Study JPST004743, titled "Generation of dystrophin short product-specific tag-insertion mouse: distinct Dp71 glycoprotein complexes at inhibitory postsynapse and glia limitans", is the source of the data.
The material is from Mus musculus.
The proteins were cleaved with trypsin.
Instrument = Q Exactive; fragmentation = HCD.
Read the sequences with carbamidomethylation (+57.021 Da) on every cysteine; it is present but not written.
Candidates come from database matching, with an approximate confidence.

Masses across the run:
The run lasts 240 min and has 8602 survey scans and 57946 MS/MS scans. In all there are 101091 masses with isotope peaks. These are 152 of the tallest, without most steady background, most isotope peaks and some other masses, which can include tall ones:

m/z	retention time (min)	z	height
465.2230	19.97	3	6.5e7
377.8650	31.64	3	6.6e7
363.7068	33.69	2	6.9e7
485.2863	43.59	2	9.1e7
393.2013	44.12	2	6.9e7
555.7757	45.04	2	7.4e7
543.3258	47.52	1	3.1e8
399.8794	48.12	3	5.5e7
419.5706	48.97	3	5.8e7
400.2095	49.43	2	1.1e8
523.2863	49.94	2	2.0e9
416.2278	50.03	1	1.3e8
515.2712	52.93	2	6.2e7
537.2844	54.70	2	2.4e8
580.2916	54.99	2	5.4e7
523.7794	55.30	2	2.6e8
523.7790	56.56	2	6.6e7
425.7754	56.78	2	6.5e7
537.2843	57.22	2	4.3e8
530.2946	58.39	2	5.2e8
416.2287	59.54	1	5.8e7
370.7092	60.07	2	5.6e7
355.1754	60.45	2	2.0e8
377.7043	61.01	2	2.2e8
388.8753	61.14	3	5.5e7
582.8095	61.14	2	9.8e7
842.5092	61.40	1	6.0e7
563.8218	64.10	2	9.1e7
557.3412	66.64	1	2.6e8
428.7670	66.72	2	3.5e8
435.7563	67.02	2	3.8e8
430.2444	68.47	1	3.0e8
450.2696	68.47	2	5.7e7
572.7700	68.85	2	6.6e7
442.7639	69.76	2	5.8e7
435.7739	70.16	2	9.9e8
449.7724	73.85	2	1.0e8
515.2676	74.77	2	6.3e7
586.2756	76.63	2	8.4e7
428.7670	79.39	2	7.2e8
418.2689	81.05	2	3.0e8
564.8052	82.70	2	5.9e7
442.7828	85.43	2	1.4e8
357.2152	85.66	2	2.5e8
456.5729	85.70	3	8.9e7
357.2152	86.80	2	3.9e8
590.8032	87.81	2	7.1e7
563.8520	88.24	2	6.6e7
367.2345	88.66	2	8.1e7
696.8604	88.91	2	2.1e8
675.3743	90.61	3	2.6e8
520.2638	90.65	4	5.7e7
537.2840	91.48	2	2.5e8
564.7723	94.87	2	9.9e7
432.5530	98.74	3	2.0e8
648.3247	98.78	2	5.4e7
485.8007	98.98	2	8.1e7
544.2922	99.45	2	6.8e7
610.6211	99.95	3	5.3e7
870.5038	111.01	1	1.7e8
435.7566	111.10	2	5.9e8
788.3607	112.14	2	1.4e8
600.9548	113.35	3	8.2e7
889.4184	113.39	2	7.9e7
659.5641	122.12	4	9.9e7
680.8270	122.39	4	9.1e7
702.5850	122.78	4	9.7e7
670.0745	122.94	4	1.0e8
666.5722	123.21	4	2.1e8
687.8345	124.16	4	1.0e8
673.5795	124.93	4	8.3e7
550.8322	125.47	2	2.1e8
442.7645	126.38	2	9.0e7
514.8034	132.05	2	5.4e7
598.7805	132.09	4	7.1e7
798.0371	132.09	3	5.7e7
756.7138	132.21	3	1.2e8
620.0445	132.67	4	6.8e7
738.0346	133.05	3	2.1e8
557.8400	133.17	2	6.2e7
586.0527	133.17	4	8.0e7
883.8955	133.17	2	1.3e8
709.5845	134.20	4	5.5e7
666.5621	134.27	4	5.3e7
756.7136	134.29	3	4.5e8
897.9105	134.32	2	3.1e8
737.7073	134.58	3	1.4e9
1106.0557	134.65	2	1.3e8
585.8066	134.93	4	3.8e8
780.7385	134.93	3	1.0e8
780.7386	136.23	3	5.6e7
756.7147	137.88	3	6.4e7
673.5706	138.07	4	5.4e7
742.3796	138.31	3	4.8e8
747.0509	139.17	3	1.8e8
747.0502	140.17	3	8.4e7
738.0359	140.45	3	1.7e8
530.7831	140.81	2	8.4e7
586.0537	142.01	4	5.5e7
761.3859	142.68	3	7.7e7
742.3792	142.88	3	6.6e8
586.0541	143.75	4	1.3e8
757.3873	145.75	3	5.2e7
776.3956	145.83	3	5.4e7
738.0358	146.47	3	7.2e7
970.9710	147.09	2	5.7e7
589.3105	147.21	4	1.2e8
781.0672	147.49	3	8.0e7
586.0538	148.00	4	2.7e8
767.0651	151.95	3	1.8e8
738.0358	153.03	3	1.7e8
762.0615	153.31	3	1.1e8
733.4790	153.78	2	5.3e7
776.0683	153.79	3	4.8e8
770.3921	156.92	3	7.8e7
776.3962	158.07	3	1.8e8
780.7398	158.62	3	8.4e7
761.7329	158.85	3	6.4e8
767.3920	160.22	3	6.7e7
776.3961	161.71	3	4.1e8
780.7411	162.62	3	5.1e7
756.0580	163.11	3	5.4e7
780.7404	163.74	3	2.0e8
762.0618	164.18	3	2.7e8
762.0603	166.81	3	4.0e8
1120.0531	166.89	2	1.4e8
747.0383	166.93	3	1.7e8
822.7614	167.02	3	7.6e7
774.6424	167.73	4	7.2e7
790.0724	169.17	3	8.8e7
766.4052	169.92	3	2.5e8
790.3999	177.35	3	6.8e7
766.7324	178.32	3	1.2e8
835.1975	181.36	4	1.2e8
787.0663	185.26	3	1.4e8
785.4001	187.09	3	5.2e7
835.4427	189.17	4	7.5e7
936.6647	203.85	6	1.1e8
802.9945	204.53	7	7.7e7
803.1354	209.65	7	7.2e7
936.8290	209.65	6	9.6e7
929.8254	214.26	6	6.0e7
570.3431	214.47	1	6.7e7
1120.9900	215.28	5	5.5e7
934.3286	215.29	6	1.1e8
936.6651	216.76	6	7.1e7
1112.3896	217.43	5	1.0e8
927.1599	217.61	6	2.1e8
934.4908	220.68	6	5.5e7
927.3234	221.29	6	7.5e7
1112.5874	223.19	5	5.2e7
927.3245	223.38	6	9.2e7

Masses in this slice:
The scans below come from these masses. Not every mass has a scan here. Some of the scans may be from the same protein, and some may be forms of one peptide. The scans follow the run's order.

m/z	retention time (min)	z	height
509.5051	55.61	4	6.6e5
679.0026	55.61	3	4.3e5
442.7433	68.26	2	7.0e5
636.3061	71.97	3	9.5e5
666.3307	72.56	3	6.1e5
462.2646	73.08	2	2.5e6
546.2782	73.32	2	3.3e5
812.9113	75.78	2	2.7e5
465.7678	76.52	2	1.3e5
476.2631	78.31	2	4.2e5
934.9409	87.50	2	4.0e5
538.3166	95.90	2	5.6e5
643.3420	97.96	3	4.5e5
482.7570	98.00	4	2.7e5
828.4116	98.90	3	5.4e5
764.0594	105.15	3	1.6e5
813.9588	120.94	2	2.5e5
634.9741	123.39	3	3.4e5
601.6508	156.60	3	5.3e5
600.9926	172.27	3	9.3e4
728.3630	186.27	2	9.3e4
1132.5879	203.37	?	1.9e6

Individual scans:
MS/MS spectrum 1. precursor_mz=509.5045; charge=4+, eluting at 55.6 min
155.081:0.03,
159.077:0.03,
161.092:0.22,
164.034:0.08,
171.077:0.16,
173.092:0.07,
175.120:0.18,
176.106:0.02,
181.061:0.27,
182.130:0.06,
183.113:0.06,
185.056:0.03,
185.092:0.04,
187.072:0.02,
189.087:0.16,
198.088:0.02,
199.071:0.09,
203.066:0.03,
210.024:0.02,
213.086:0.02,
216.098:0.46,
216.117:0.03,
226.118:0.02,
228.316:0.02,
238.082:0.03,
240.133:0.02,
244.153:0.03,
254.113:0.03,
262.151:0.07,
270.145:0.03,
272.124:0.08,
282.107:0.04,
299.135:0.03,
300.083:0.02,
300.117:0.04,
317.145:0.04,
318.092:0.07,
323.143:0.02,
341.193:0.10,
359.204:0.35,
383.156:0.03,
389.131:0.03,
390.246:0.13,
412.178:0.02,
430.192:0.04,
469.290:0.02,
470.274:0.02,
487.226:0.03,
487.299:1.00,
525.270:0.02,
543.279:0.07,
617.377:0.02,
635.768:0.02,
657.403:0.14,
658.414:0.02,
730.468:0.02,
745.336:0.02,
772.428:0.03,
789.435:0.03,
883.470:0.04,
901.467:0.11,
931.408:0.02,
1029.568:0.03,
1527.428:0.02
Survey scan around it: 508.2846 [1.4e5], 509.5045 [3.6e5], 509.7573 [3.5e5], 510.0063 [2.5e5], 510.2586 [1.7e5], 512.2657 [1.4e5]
Putative IDs:
#1 SQTSTADSDLKEDGIPSRK - fairly confident
Annotated peaks:
y4 487.30
b2 216.10
internal TS-CO 161.09
internal TS-H2O 171.08
internal TS 189.09
y6 657.40
y3 390.25
y8 901.47
internal PSR 341.19
b2-NH3 199.07
internal TA 173.09
internal DSD 318.09
internal KEDG 430.19
internal PS 185.09
b3 317.15
b3-NH3 300.12
y8-H2O 883.47
y7 772.43
internal DS 203.07
b3-H2O 299.14
internal DS-H2O 185.06
y9 1029.57
internal AD-CO 159.08
internal ADSD 389.13
internal TA-H2O 155.08
y4++ 244.15
y4-H2O 469.29
y4-NH3 470.27
b2-H2O 198.09
internal AD 187.07
internal DSD-H2O 300.08

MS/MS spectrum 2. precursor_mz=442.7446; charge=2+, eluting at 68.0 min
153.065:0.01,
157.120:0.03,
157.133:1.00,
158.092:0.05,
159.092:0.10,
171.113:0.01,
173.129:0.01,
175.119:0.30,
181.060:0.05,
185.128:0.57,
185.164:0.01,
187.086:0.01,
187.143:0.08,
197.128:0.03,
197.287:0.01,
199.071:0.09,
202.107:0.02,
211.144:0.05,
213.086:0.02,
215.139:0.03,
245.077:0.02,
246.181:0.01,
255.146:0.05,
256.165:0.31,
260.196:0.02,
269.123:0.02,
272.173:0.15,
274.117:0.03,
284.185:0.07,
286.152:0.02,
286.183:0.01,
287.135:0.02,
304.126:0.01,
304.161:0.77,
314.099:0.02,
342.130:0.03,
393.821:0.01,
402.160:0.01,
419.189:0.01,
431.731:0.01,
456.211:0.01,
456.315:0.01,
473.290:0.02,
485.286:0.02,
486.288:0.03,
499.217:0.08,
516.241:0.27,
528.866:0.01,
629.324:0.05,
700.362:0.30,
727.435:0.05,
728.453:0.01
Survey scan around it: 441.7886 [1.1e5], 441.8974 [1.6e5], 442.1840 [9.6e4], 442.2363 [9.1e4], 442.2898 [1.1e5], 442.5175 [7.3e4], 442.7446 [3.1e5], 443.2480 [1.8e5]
Putative IDs:
#1 AIAIPDER - confident
Annotated peaks:
a2 157.13
y2 304.16
b2 185.13
b3 256.17
y6 700.36
y1 175.12
y4 516.24
y4-NH3 499.22
y1-NH3 158.09
y5 629.32
internal IP 211.14
internal PDE 342.13
y2-NH3 287.14
internal PD 213.09
y2-H2O 286.15
internal DE 245.08
y3 419.19
y3-NH3 402.16

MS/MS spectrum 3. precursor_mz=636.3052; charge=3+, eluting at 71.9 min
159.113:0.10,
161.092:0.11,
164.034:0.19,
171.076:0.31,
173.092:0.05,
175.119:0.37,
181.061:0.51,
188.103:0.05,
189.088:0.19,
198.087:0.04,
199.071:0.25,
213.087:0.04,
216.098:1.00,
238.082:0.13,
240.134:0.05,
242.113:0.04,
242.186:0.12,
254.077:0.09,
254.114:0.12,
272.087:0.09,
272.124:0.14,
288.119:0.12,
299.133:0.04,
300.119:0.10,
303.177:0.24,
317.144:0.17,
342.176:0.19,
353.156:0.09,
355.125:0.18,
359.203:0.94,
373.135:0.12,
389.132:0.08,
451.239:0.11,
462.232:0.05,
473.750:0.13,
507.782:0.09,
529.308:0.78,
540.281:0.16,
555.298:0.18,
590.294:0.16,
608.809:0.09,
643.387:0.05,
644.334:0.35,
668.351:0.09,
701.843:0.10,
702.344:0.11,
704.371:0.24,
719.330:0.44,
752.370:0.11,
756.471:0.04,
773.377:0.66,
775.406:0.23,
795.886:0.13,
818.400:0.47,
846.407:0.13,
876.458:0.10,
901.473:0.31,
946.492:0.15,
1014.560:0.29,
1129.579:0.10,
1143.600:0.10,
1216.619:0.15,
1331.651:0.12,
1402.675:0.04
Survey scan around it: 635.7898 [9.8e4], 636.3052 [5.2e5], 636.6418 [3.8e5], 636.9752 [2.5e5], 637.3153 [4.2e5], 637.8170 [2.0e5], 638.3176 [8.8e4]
Compared with scan 1, the neutral mass is about 128.10 Da lighter. Recurring here: scan 1's b2 and b3. Moved by the same mass: that scan's y4 to 359.20 (y3 here), y6 to 529.31 (y5 here), y7 to 644.33 (y6 here), y8 to 773.38 (y7 here), y9 to 901.47 (y8 here).
Putative IDs:
#1 SQTSTADSDLKEDGIPSR - confident
Annotated peaks:
b2 216.10
y3 359.20
y5 529.31
y7 773.38
y1 175.12
y6 644.33
internal TS-H2O 171.08
y8 901.47
y9 1014.56
b2-NH3 199.07
y3-NH3 342.18
internal TS 189.09
b3 317.14
y11 1216.62
y15++ 795.89
y16++ 846.41
internal TAD 288.12
y12 1331.65
internal LK 242.19
y8++ 451.24
y13++ 13C 702.34
internal TS-CO 161.09
y14++ 752.37
y10 1129.58
y13++ 701.84
b3-NH3 300.12
y9++ 507.78
y11++ 608.81
internal ADSD 389.13
internal TA 173.09
a2 188.10
b2-H2O 198.09
y13 1402.68
b3-H2O 299.13

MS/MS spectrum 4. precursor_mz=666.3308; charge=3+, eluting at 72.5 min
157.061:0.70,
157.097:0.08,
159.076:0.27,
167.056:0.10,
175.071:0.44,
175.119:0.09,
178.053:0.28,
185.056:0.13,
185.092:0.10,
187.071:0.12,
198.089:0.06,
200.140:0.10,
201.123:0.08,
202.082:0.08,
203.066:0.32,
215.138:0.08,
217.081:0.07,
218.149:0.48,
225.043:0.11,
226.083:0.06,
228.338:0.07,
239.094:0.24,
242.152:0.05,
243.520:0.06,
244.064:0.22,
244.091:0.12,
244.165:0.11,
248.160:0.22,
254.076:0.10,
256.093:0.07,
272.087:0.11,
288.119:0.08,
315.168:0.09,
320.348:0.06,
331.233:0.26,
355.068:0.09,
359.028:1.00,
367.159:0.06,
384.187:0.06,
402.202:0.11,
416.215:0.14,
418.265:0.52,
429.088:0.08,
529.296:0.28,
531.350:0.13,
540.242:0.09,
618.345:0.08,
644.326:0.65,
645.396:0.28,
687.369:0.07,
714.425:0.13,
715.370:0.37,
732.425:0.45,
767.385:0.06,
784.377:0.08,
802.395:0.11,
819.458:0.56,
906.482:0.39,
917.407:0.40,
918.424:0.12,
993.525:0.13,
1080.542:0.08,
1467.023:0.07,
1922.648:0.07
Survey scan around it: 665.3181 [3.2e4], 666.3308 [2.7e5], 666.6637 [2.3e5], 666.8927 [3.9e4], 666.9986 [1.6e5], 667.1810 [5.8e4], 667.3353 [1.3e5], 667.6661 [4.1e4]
Putative IDs:
#1 KSAELDASDSSSSSNLSLAK - confident
Annotated peaks:
internal SS-H2O 157.06
b6 644.33
y8 819.46
y4 418.27
y2 218.15
y7 732.43
internal SS 175.07
b9 917.41
y9 906.48
b7 715.37
internal SD 203.07
b5 529.30
y6 645.40
internal SA 159.08
y3 331.23
b4 416.22
y5 531.35
y7-H2O 714.43
internal SD-H2O 185.06
y10 993.53
internal DA 187.07
b8 802.40
y2-H2O 200.14
internal SNL 315.17
y11 1080.54
b8-H2O 784.38
internal SAE 288.12
y2-NH3 201.12
internal SN 202.08
a7 687.37

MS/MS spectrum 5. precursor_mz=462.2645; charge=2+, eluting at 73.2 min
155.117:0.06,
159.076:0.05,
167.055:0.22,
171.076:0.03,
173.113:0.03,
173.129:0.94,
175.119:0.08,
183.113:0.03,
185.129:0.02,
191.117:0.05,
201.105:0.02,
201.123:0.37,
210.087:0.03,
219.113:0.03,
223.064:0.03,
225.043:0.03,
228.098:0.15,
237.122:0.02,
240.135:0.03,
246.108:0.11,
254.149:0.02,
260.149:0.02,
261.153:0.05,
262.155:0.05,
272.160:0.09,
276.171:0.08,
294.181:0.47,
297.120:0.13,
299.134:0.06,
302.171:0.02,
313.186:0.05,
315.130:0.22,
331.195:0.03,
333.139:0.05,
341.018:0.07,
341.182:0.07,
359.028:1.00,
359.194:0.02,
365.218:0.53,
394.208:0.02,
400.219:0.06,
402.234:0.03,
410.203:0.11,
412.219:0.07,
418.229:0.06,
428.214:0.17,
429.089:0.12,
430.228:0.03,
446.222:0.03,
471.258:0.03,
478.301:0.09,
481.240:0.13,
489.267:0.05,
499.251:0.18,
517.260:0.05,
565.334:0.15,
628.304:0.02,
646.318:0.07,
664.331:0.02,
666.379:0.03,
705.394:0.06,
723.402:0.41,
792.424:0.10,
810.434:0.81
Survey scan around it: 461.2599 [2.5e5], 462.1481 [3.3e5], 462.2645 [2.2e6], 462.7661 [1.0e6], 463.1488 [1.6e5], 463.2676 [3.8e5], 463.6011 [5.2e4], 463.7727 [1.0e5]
Putative IDs:
#1 ISGTSIAFK - confident
Annotated peaks:
a2 173.13
y8 810.43
y3 365.22
y2 294.18
y7 723.40
b2 201.12
b5-H2O 428.21
internal SGT-H2O 228.10
y5 565.33
internal SGT 246.11
y8-H2O 792.42
internal SIA 272.16
y4 478.30
y2-H2O 276.17
b4-H2O 341.18
y7-H2O 705.39
a5 418.23
internal GT 159.08
internal AF-CO 191.12
internal SGTS 333.14
b2-H2O 183.11
b3-H2O 240.14
y6 666.38
a4 331.20
b5 446.22
internal AF 219.11
b4 359.19
internal SIA-H2O 254.15
internal TSI 302.17
internal IA 185.13

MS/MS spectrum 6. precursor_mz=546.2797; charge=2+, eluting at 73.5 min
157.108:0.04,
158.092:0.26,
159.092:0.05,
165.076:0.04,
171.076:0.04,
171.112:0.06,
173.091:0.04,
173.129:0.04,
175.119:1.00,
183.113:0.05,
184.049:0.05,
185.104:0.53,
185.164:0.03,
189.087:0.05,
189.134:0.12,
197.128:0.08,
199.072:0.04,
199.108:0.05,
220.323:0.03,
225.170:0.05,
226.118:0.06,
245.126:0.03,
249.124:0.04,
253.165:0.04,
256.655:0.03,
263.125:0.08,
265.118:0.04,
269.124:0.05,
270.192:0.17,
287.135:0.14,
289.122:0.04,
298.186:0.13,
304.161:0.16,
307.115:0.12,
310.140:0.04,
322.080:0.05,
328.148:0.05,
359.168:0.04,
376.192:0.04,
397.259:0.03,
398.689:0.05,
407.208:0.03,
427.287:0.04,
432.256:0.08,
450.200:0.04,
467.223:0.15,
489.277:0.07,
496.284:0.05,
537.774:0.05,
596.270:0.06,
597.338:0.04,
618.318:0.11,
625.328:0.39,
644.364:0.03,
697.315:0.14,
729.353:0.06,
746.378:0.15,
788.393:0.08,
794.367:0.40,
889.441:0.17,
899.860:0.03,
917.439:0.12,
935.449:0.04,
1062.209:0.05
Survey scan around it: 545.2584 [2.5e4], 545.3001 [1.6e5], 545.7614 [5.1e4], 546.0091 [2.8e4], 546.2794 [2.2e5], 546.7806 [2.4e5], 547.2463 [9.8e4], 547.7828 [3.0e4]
Putative IDs:
#1 (+27.99)-RLPTEYER - fairly confident
Annotated peaks:
y1 175.12
b1 185.10
y6 794.37
b5 625.33
y1-NH3 158.09
y7-H2O 889.44
a2 270.19
y2 304.16
y3 467.22
y5 697.32
y2-NH3 287.14
b2 298.19
b7 917.44
b6 788.39
y4 596.27
internal PT-CO 171.11
b4 496.28
internal PTE 328.15
internal PT 199.11
internal PTE-H2O 310.14
a5 597.34
y3-NH3 450.20
a1 157.11

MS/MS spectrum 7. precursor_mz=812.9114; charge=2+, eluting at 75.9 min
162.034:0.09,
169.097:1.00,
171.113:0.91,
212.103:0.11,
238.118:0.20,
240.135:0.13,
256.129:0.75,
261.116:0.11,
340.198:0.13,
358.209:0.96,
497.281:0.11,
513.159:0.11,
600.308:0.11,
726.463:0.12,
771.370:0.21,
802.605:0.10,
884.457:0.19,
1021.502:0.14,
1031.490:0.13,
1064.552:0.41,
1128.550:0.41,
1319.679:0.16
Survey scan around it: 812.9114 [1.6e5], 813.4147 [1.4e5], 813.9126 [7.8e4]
Putative IDs:
#1 GIAPASPM(+15.99)LGNAGNPNK - fairly confident
Annotated peaks:
internal AP 169.10
y3 358.21
b2 171.11
internal PAS 256.13
y11 1128.55
y11-CH4SO 1064.55
y8 771.37
internal PAS-H2O 238.12
y9 884.46
internal APA 240.14
y3-H2O 340.20
y10 1031.49
internal NP 212.10
y6 600.31
b6 497.28

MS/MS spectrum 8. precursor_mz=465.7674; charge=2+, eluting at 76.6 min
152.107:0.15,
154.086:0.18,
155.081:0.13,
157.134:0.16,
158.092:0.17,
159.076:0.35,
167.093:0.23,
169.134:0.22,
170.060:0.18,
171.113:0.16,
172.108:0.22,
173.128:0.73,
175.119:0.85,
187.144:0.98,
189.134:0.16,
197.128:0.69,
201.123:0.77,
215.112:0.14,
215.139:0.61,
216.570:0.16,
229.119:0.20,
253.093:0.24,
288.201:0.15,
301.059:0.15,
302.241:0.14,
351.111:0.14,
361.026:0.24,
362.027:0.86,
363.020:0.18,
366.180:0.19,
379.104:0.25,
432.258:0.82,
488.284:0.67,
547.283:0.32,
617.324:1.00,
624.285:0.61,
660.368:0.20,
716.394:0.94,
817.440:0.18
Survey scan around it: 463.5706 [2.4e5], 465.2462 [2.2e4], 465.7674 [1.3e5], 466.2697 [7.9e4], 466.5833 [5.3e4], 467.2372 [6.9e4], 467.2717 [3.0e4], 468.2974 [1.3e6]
Putative IDs:
#1 LTVEE(+14.02)AVR - tentative
#2 LTVEEAVR(+14.02) - tentative
The fragments leave the site open.
Annotated peaks (first sequence):
y5 617.32
a2 187.14
y6 716.39
y1 175.12
internal TV 201.12
internal TV-CO 173.13
b2-H2O 197.13
y4 488.28
b2 215.14
internal VE 229.12
y7 817.44
y1-NH3 158.09
internal AV 171.11

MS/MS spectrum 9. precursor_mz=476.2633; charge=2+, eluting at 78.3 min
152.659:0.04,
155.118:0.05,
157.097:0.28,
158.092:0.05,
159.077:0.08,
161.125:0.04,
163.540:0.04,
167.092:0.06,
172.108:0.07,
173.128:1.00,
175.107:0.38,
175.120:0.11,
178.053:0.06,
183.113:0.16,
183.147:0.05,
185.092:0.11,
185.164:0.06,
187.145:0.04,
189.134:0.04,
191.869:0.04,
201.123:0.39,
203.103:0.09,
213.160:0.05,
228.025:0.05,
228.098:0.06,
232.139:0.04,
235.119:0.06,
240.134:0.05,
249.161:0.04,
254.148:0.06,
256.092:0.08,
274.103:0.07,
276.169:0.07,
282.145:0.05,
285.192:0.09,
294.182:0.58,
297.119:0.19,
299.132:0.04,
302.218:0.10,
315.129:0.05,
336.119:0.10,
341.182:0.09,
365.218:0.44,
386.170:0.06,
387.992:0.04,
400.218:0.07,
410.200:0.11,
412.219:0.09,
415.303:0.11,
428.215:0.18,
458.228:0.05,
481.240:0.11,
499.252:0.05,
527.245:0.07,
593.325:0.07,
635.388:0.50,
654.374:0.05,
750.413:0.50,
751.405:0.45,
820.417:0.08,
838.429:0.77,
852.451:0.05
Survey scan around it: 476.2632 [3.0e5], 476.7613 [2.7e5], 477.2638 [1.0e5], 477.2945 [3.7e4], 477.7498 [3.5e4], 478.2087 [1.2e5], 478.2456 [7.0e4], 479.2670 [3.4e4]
Relative to scan 5, the neutral mass is about 28.00 Da heavier. Shared peaks include scan 5's b2, y2 and y3. Moved by the same mass: scan 5's y5 to 593.33, y7 to 751.41, y8 to 838.43.
Putative IDs:
#1 ISGTS(+27.99)IAFK - leaning
Annotated peaks:
a2 173.13
y8 838.43
y2 294.18
y7 751.41
y3 365.22
b2 201.12
b2-H2O 183.11
b4-H2O 341.18
y8-H2O 820.42
internal GT 159.08
internal GTS(+27.99)-H2O 256.09
y2-H2O 276.17
y5 593.33
internal GTS(+27.99) 274.10
b3-H2O 240.13

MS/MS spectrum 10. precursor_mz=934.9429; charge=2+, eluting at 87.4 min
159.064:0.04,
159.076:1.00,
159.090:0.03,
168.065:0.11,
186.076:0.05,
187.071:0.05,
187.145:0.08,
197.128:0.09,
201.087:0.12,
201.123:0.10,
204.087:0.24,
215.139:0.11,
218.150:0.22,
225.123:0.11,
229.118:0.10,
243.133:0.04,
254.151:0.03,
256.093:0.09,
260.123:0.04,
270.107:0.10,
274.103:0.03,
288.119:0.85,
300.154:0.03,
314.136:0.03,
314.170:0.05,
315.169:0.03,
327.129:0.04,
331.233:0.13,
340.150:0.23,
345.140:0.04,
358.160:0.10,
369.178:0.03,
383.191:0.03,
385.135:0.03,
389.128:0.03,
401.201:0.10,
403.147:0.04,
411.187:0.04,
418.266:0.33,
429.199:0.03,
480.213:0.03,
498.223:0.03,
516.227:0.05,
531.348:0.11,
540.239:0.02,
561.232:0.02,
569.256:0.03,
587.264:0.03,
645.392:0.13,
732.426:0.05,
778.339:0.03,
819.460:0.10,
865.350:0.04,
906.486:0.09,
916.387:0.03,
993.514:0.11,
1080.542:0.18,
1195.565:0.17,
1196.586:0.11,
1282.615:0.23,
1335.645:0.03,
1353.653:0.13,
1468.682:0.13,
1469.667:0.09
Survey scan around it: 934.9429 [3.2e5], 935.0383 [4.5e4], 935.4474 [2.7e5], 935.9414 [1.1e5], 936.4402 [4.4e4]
Against scan 4, this peptide measures about 128.10 Da lighter. Shared peaks include scan 4's y4, y5, y6, y7, y8, y9, y10 and y11. Shifted by that mass: scan 4's b4 to 288.12 (b3 here), b5 to 401.20 (b4 here), b6 to 516.23 (b5 here), b7 to 587.26 (b6 here).
Putative IDs:
#1 SAELDASDSSSSSNLSLAK - confident
Annotated peaks:
b2 159.08
b3 288.12
y4 418.27
y13 1282.62
internal ELD-H2O 340.15
y2 218.15
y11 1080.54
y12 1195.57
y3 331.23
y15 1468.68
y6 645.39
y14 1353.65
internal AE 201.09
internal EL-H2O 225.12
y10 993.51
y5 531.35
internal EL-CO 215.14
b4 401.20
internal ELD 358.16
y8 819.46
y2-NH3 201.12
b3-H2O 270.11
internal LD 229.12
internal DAS-H2O 256.09
y9 906.49
y7 732.43
b5 516.23
internal AEL 314.17
internal DA 187.07
internal EL 243.13
a3 260.12
internal DASD 389.13
internal LDA 300.15
y14-H2O 1335.65
b4-H2O 383.19
b6 587.26
internal AELD 429.20
b5-H2O 498.22
internal DAS 274.10
b6-H2O 569.26

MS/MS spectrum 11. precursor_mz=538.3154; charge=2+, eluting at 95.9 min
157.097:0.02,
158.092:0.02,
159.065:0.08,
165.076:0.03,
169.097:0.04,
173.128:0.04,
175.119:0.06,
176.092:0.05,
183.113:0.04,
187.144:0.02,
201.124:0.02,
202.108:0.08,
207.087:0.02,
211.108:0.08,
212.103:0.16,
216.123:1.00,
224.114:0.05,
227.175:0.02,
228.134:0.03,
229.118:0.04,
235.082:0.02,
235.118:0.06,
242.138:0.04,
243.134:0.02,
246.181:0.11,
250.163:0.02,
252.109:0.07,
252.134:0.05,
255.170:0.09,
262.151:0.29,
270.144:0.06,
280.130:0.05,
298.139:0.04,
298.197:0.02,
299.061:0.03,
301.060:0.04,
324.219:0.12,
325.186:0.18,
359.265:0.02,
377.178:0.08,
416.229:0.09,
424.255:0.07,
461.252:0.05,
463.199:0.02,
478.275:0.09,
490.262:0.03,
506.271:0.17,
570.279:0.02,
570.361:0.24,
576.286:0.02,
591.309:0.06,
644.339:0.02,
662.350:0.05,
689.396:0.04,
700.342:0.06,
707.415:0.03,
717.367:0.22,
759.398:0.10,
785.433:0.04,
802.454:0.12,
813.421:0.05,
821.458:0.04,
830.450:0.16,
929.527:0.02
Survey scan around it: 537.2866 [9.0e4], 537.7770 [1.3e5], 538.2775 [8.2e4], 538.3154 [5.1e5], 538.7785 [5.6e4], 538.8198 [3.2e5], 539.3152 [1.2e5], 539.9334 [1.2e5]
Putative IDs:
#1 (+27.99)-ILNHPNIVK - fairly confident
Annotated peaks:
y5 570.36
b6 717.37
internal PNI 325.19
b4 506.27
b7 830.45
a7 802.45
y2 246.18
b2 255.17
a4 478.28
internal PNIV 424.26
b6-NH3 700.34
b7-NH3 813.42
y7 821.46
y6 707.42
a2 227.18
y3 359.27
b8 929.53

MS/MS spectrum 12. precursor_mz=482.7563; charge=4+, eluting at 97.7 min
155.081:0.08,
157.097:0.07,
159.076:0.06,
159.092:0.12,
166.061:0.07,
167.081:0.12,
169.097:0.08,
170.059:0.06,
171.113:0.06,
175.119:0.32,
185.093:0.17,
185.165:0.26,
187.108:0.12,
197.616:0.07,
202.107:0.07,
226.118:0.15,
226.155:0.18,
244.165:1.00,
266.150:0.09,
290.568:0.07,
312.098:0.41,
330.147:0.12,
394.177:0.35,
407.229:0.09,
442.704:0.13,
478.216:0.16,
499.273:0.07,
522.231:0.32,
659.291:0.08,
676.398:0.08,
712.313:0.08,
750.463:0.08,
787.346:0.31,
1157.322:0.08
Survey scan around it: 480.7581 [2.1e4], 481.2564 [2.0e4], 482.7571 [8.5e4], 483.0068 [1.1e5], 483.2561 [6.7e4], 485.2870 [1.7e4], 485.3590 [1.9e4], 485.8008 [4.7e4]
Putative IDs:
#1 RYSDHAGPAIPSVVAYPK - fairly confident
Annotated peaks:
y2 244.17
b7++ 394.18
b4 522.23
b7 787.35
y2-H2O 226.16
internal PS 185.09
b9++ 478.22
internal AGP 226.12
b8++ 442.70
internal PS-H2O 167.08
internal SV 187.11
b5++ 330.15
y3 407.23
internal GP 155.08
b5 659.29
b6-H2O 712.31
y6 676.40
internal PA 169.10
internal PS-CO 157.10
internal VA 171.11

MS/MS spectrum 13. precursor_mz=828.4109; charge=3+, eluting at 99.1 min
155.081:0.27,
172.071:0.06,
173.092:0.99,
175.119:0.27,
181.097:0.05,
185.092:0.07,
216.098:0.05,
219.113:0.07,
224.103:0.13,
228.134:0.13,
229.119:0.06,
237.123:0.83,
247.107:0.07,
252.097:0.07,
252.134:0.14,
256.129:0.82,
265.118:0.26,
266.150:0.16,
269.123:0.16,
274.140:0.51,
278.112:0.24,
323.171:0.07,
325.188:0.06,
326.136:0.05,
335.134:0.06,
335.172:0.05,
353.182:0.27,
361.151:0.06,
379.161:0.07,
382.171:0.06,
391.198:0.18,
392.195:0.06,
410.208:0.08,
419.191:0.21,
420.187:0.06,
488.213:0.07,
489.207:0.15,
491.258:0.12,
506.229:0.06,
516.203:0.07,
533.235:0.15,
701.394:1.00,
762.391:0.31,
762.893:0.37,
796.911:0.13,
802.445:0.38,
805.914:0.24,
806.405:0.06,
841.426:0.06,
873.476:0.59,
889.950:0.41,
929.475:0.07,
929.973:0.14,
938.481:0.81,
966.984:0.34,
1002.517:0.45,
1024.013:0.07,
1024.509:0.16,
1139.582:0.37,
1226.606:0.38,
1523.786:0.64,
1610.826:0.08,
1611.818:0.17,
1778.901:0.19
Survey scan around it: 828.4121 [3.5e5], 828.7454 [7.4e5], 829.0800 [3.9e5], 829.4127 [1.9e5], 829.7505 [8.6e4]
Putative IDs:
#1 TATYNGPPASPSLSHEATPLSQTR - confident
Annotated peaks:
y6 701.39
b2 173.09
y4-H2O++ 237.12
b3-H2O 256.13
y18++ 938.48
y14 1523.79
y8 873.48
b3 274.14
y9 1002.52
y17++ 889.95
y11 1226.61
y7 802.45
y10 1139.58
y14++ 13C 762.89
y19++ 966.98
y14++ 762.39
internal PPAS 353.18
y1 175.12
b2-H2O 155.08
internal TY 265.12
y15++ 805.91
internal YN 278.11
b4-H2O 419.19
y17 1778.90
internal NGP 269.12
internal PPA 266.15
b5-H2O 533.24
y18-NH3++ 929.97
internal GPP 252.13
y15-H2O++ 796.91
y4 491.26
y15 1610.83
internal GPPA 323.17
y18-H2O++ 929.48
internal TY-H2O 247.11
internal SP 185.09
y20++ 1024.01
internal TYN 379.16
internal TYN-H2O 361.15
internal YNG 335.13
y16++ 841.43
internal NG 172.07
internal SQ 216.10

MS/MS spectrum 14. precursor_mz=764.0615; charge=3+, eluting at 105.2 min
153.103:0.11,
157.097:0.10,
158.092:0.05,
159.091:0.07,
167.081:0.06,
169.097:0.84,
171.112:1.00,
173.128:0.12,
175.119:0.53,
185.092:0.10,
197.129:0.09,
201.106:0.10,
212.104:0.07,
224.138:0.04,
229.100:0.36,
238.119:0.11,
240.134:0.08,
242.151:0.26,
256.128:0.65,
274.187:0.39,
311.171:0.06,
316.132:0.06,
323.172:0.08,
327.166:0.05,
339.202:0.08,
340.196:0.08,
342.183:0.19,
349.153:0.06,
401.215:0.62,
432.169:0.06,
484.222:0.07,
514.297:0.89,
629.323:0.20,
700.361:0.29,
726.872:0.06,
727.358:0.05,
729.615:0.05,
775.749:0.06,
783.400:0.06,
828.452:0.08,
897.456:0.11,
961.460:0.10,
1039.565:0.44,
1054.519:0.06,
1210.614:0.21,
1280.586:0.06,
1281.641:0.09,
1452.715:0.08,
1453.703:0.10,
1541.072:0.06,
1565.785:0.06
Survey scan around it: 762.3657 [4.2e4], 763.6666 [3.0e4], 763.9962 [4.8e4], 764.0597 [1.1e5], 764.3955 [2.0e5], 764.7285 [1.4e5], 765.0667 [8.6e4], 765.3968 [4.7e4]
Putative IDs:
#1 GIAPASPMLGNAGNPNKADIPER - confident
Annotated peaks:
b2 171.11
y4 514.30
internal AP 169.10
internal PAS 256.13
y3 401.22
y1 175.12
y9 1039.57
internal PM 229.10
y6 700.36
b3 242.15
y11 1210.61
y5 629.32
internal PML 342.18
internal PAS-H2O 238.12
y17++ 897.46
b2-H2O 153.10
internal PM-CO 201.11
internal SP 185.09
internal SP-CO 157.10
y12 1281.64
y7 828.45
y14 1452.72
internal PNK 340.20
internal APA 240.13
b4 339.20
internal PASPM 484.22
internal NP 212.10
y15++ 783.40
internal SPM 316.13
y15 1565.79
internal SP-H2O 167.08
y14++ 726.87
internal APAS 327.17
y1-NH3 158.09
b3-H2O 224.14

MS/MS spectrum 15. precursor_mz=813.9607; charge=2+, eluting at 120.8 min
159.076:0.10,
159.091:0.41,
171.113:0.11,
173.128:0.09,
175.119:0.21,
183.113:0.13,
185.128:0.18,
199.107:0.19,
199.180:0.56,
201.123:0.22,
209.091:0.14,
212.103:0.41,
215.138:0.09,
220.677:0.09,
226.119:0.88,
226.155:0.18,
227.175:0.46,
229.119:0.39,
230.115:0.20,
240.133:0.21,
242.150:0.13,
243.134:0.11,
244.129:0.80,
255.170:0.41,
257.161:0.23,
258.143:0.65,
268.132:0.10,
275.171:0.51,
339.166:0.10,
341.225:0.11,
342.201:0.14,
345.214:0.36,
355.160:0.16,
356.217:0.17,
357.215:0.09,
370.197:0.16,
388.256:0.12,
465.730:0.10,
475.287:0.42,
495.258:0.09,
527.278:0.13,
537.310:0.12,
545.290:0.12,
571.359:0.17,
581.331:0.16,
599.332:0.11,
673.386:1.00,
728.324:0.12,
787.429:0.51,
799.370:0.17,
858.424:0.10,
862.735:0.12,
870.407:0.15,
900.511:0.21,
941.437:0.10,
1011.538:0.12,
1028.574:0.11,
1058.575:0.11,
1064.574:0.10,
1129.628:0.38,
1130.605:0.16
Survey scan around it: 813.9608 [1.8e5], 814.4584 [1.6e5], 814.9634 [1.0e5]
Putative IDs:
#1 (+27.99)-IIDKTQLNPTSLQK - leaning
#2 IIDK(+27.99)TQLNPTSLQK - doubtful
The fragments leave the site open.
Annotated peaks (first sequence):
y6 673.39
y2-NH3 258.14
y7 787.43
y2 275.17
a2 227.18
y4 475.29
b2 255.17
y10 1129.63
y2-H2O 257.16
y8 900.51
b3 370.20
b5-H2O 581.33
a3 342.20
internal PTSLQ 527.28
y9-NH3 1011.54
y3 388.26
b5 599.33
y9 1028.57
internal IDK 357.22

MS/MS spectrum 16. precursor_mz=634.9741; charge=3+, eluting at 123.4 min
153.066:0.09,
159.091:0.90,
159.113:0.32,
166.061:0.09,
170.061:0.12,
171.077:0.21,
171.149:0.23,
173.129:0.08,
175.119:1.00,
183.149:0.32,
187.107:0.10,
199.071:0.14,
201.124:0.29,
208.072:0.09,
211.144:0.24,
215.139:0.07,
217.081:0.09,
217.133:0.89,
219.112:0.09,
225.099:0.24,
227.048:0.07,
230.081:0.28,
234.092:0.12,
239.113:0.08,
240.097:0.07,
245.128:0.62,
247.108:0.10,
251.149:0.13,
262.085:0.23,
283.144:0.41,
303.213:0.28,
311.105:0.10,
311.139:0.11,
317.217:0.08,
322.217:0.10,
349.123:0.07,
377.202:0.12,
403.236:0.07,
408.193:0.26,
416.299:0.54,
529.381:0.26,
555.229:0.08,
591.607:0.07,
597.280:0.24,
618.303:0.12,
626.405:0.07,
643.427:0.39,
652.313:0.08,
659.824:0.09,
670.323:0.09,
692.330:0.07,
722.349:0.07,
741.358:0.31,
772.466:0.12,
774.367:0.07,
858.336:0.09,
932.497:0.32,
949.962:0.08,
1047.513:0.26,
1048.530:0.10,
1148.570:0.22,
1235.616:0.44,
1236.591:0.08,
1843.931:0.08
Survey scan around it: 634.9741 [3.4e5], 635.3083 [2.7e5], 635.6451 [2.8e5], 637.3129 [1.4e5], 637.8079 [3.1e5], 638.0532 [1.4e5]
Putative IDs:
#1 IPFYM(+15.99)STDCENLLKR - confident
Annotated peaks:
y1 175.12
y3 416.30
y10 1235.62
y5 643.43
a2 183.15
y7 932.50
y2 303.21
internal PFY 408.19
y8 1047.51
y4 529.38
b2 211.14
y14+++ 597.28
y9 1148.57
y6 772.47
y10++ 618.30
y5++ 322.22
internal PFYM(+15.99) 555.23
y5-NH3 626.41

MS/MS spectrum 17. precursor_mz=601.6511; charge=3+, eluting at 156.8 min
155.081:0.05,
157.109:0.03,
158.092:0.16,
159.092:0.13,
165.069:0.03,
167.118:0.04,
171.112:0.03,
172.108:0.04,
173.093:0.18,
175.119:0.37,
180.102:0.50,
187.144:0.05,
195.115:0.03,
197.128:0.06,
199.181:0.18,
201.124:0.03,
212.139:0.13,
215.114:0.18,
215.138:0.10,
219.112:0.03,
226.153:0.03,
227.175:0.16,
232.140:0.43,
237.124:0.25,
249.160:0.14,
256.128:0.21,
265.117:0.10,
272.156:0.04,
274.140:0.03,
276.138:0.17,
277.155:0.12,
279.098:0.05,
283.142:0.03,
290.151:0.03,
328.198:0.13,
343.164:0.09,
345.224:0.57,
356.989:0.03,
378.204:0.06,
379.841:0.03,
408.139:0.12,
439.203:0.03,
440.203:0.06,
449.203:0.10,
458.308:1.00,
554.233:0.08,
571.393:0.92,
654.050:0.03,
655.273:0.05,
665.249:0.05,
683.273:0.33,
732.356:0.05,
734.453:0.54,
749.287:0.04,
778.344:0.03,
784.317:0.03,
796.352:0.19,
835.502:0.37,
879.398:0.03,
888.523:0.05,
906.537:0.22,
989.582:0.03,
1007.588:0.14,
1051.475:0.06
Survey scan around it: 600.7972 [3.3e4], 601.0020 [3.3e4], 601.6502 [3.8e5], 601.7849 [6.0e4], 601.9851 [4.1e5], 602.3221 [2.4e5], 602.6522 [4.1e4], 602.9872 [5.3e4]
Putative IDs:
#1 M(+15.99)KYDEITATYLLLGR - confident
Annotated peaks:
y4 458.31
y5 571.39
y3 345.22
y6 734.45
y2 232.14
y1 175.12
y7 835.50
b5 683.27
internal TY-CO 237.12
y8 906.54
internal TAT-H2O 256.13
b6 796.35
y2-NH3 215.11
internal LL-CO 199.18
internal TA 173.09
b2 276.14
internal LL 227.18
y1-NH3 158.09
y9 1007.59
internal YL-CO 249.16
y3-NH3 328.20
b2-CH4SO 212.14
internal YL 277.16
internal YDE 408.14
b7++ 449.20
internal IT 215.14
internal TY 265.12
b4 554.23
internal IT-H2O 197.13
b7-H2O++ 440.20
b9-H2O 1051.48
internal TYL 378.20
internal YD 279.10
y8-H2O 888.52
internal TA-H2O 155.08
internal IT-CO 187.14
b6-CH4SO 732.36
a5 655.27
b7-H2O 879.40
internal TAT 274.14
y1-H2O 157.11
internal LG 171.11
y9-H2O 989.58
b6-H2O 778.34
b3 439.20

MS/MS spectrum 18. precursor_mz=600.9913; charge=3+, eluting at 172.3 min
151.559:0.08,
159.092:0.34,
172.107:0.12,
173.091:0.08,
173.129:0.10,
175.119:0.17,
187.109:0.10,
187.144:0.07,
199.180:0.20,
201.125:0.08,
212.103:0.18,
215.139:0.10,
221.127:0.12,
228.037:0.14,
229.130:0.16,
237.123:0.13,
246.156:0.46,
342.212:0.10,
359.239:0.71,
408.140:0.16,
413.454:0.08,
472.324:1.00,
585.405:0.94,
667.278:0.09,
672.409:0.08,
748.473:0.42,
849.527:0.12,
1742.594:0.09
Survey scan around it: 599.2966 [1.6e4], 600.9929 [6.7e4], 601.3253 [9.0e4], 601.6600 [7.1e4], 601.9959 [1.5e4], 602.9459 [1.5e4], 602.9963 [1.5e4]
Putative IDs:
#1 MKYDEITATYLLLGR(+14.02) - leaning
Annotated peaks:
y4 472.32
y5 585.41
y3 359.24
y2 246.16
y6 748.47
b3++ 212.10
y2-NH3 229.13
internal YDE 408.14
y7 849.53
y1-NH3 172.11
internal IT 215.14
y3-NH3 342.21
b5 667.28
internal TA 173.09
internal IT-CO 187.14

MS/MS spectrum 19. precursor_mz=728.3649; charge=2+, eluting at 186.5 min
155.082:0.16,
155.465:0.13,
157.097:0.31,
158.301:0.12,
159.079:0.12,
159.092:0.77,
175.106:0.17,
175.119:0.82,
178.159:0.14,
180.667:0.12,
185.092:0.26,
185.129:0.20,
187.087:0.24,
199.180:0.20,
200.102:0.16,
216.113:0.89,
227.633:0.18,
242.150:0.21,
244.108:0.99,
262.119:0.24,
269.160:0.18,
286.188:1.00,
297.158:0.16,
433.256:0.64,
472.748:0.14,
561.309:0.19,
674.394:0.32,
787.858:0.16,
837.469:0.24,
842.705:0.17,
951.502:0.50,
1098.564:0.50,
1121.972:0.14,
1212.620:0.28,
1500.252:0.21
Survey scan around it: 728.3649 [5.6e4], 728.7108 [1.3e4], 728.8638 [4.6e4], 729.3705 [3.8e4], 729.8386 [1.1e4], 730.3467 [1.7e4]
Putative IDs:
#1 GWNFNYLQFPR(+14.02) - leaning
Annotated peaks:
y2 286.19
b2 244.11
a2 216.11
Imm-W 159.09
y3 433.26
y7 951.50
y8 1098.56
y5 674.39
y9 1212.62
y6 837.47
internal NF 262.12
internal LQ 242.15
y4 561.31
y2-NH3 269.16

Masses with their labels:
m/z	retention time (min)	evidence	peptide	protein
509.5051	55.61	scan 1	SQTSTADSDLKEDGIPSRK	Mark3
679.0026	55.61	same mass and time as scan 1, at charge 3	SQTSTADSDLKEDGIPSRK	Mark3
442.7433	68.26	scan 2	AIAIPDER	a variant or close relative of Mark3
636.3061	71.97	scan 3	SQTSTADSDLKEDGIPSR	Mark3
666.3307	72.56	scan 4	KSAELDASDSSSSSNLSLAK	Mark3
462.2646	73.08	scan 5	ISGTSIAFK	Mark3 (or a close relative)
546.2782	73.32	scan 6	(+27.99)-RLPTEYER	Mark3
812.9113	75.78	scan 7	GIAPASPM(+15.99)LGNAGNPNK	Mark3
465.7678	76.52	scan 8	LTVEE(+14.02)AVR (site uncertain)	Plec (or a close relative)
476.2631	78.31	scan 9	ISGTS(+27.99)IAFK (uncertain)	Mark3 (or a close relative), if the peptide is right
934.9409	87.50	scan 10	SAELDASDSSSSSNLSLAK	Mark3
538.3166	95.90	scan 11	(+27.99)-ILNHPNIVK	Mark3 (or a close relative)
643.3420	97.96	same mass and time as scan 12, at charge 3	RYSDHAGPAIPSVVAYPK	Mark3
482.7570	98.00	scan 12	RYSDHAGPAIPSVVAYPK	Mark3
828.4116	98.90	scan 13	TATYNGPPASPSLSHEATPLSQTR	Mark3
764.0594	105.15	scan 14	GIAPASPMLGNAGNPNKADIPER	Mark3
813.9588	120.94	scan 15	(+27.99)-IIDKTQLNPTSLQK (site uncertain)	Mark3 (or a close relative)
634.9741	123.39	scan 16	IPFYM(+15.99)STDCENLLKR	Mark3
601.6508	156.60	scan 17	M(+15.99)KYDEITATYLLLGR	Mark3
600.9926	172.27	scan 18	MKYDEITATYLLLGR(+14.02) (uncertain)	Mark3, if the peptide is right
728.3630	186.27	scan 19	GWNFNYLQFPR(+14.02) (uncertain)	Sgpl1, if the peptide is right
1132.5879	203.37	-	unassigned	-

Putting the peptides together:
- Scans 1, 2, 3, 4, 5, 6, 7, 10, 11, 12, 13, 14, 15, 16 and 17: 15 peptides of MAP/microtubule affinity-regulating kinase 3 (Mark3, Q03141) or of its close relatives. Scans 9 and 18 may belong here too.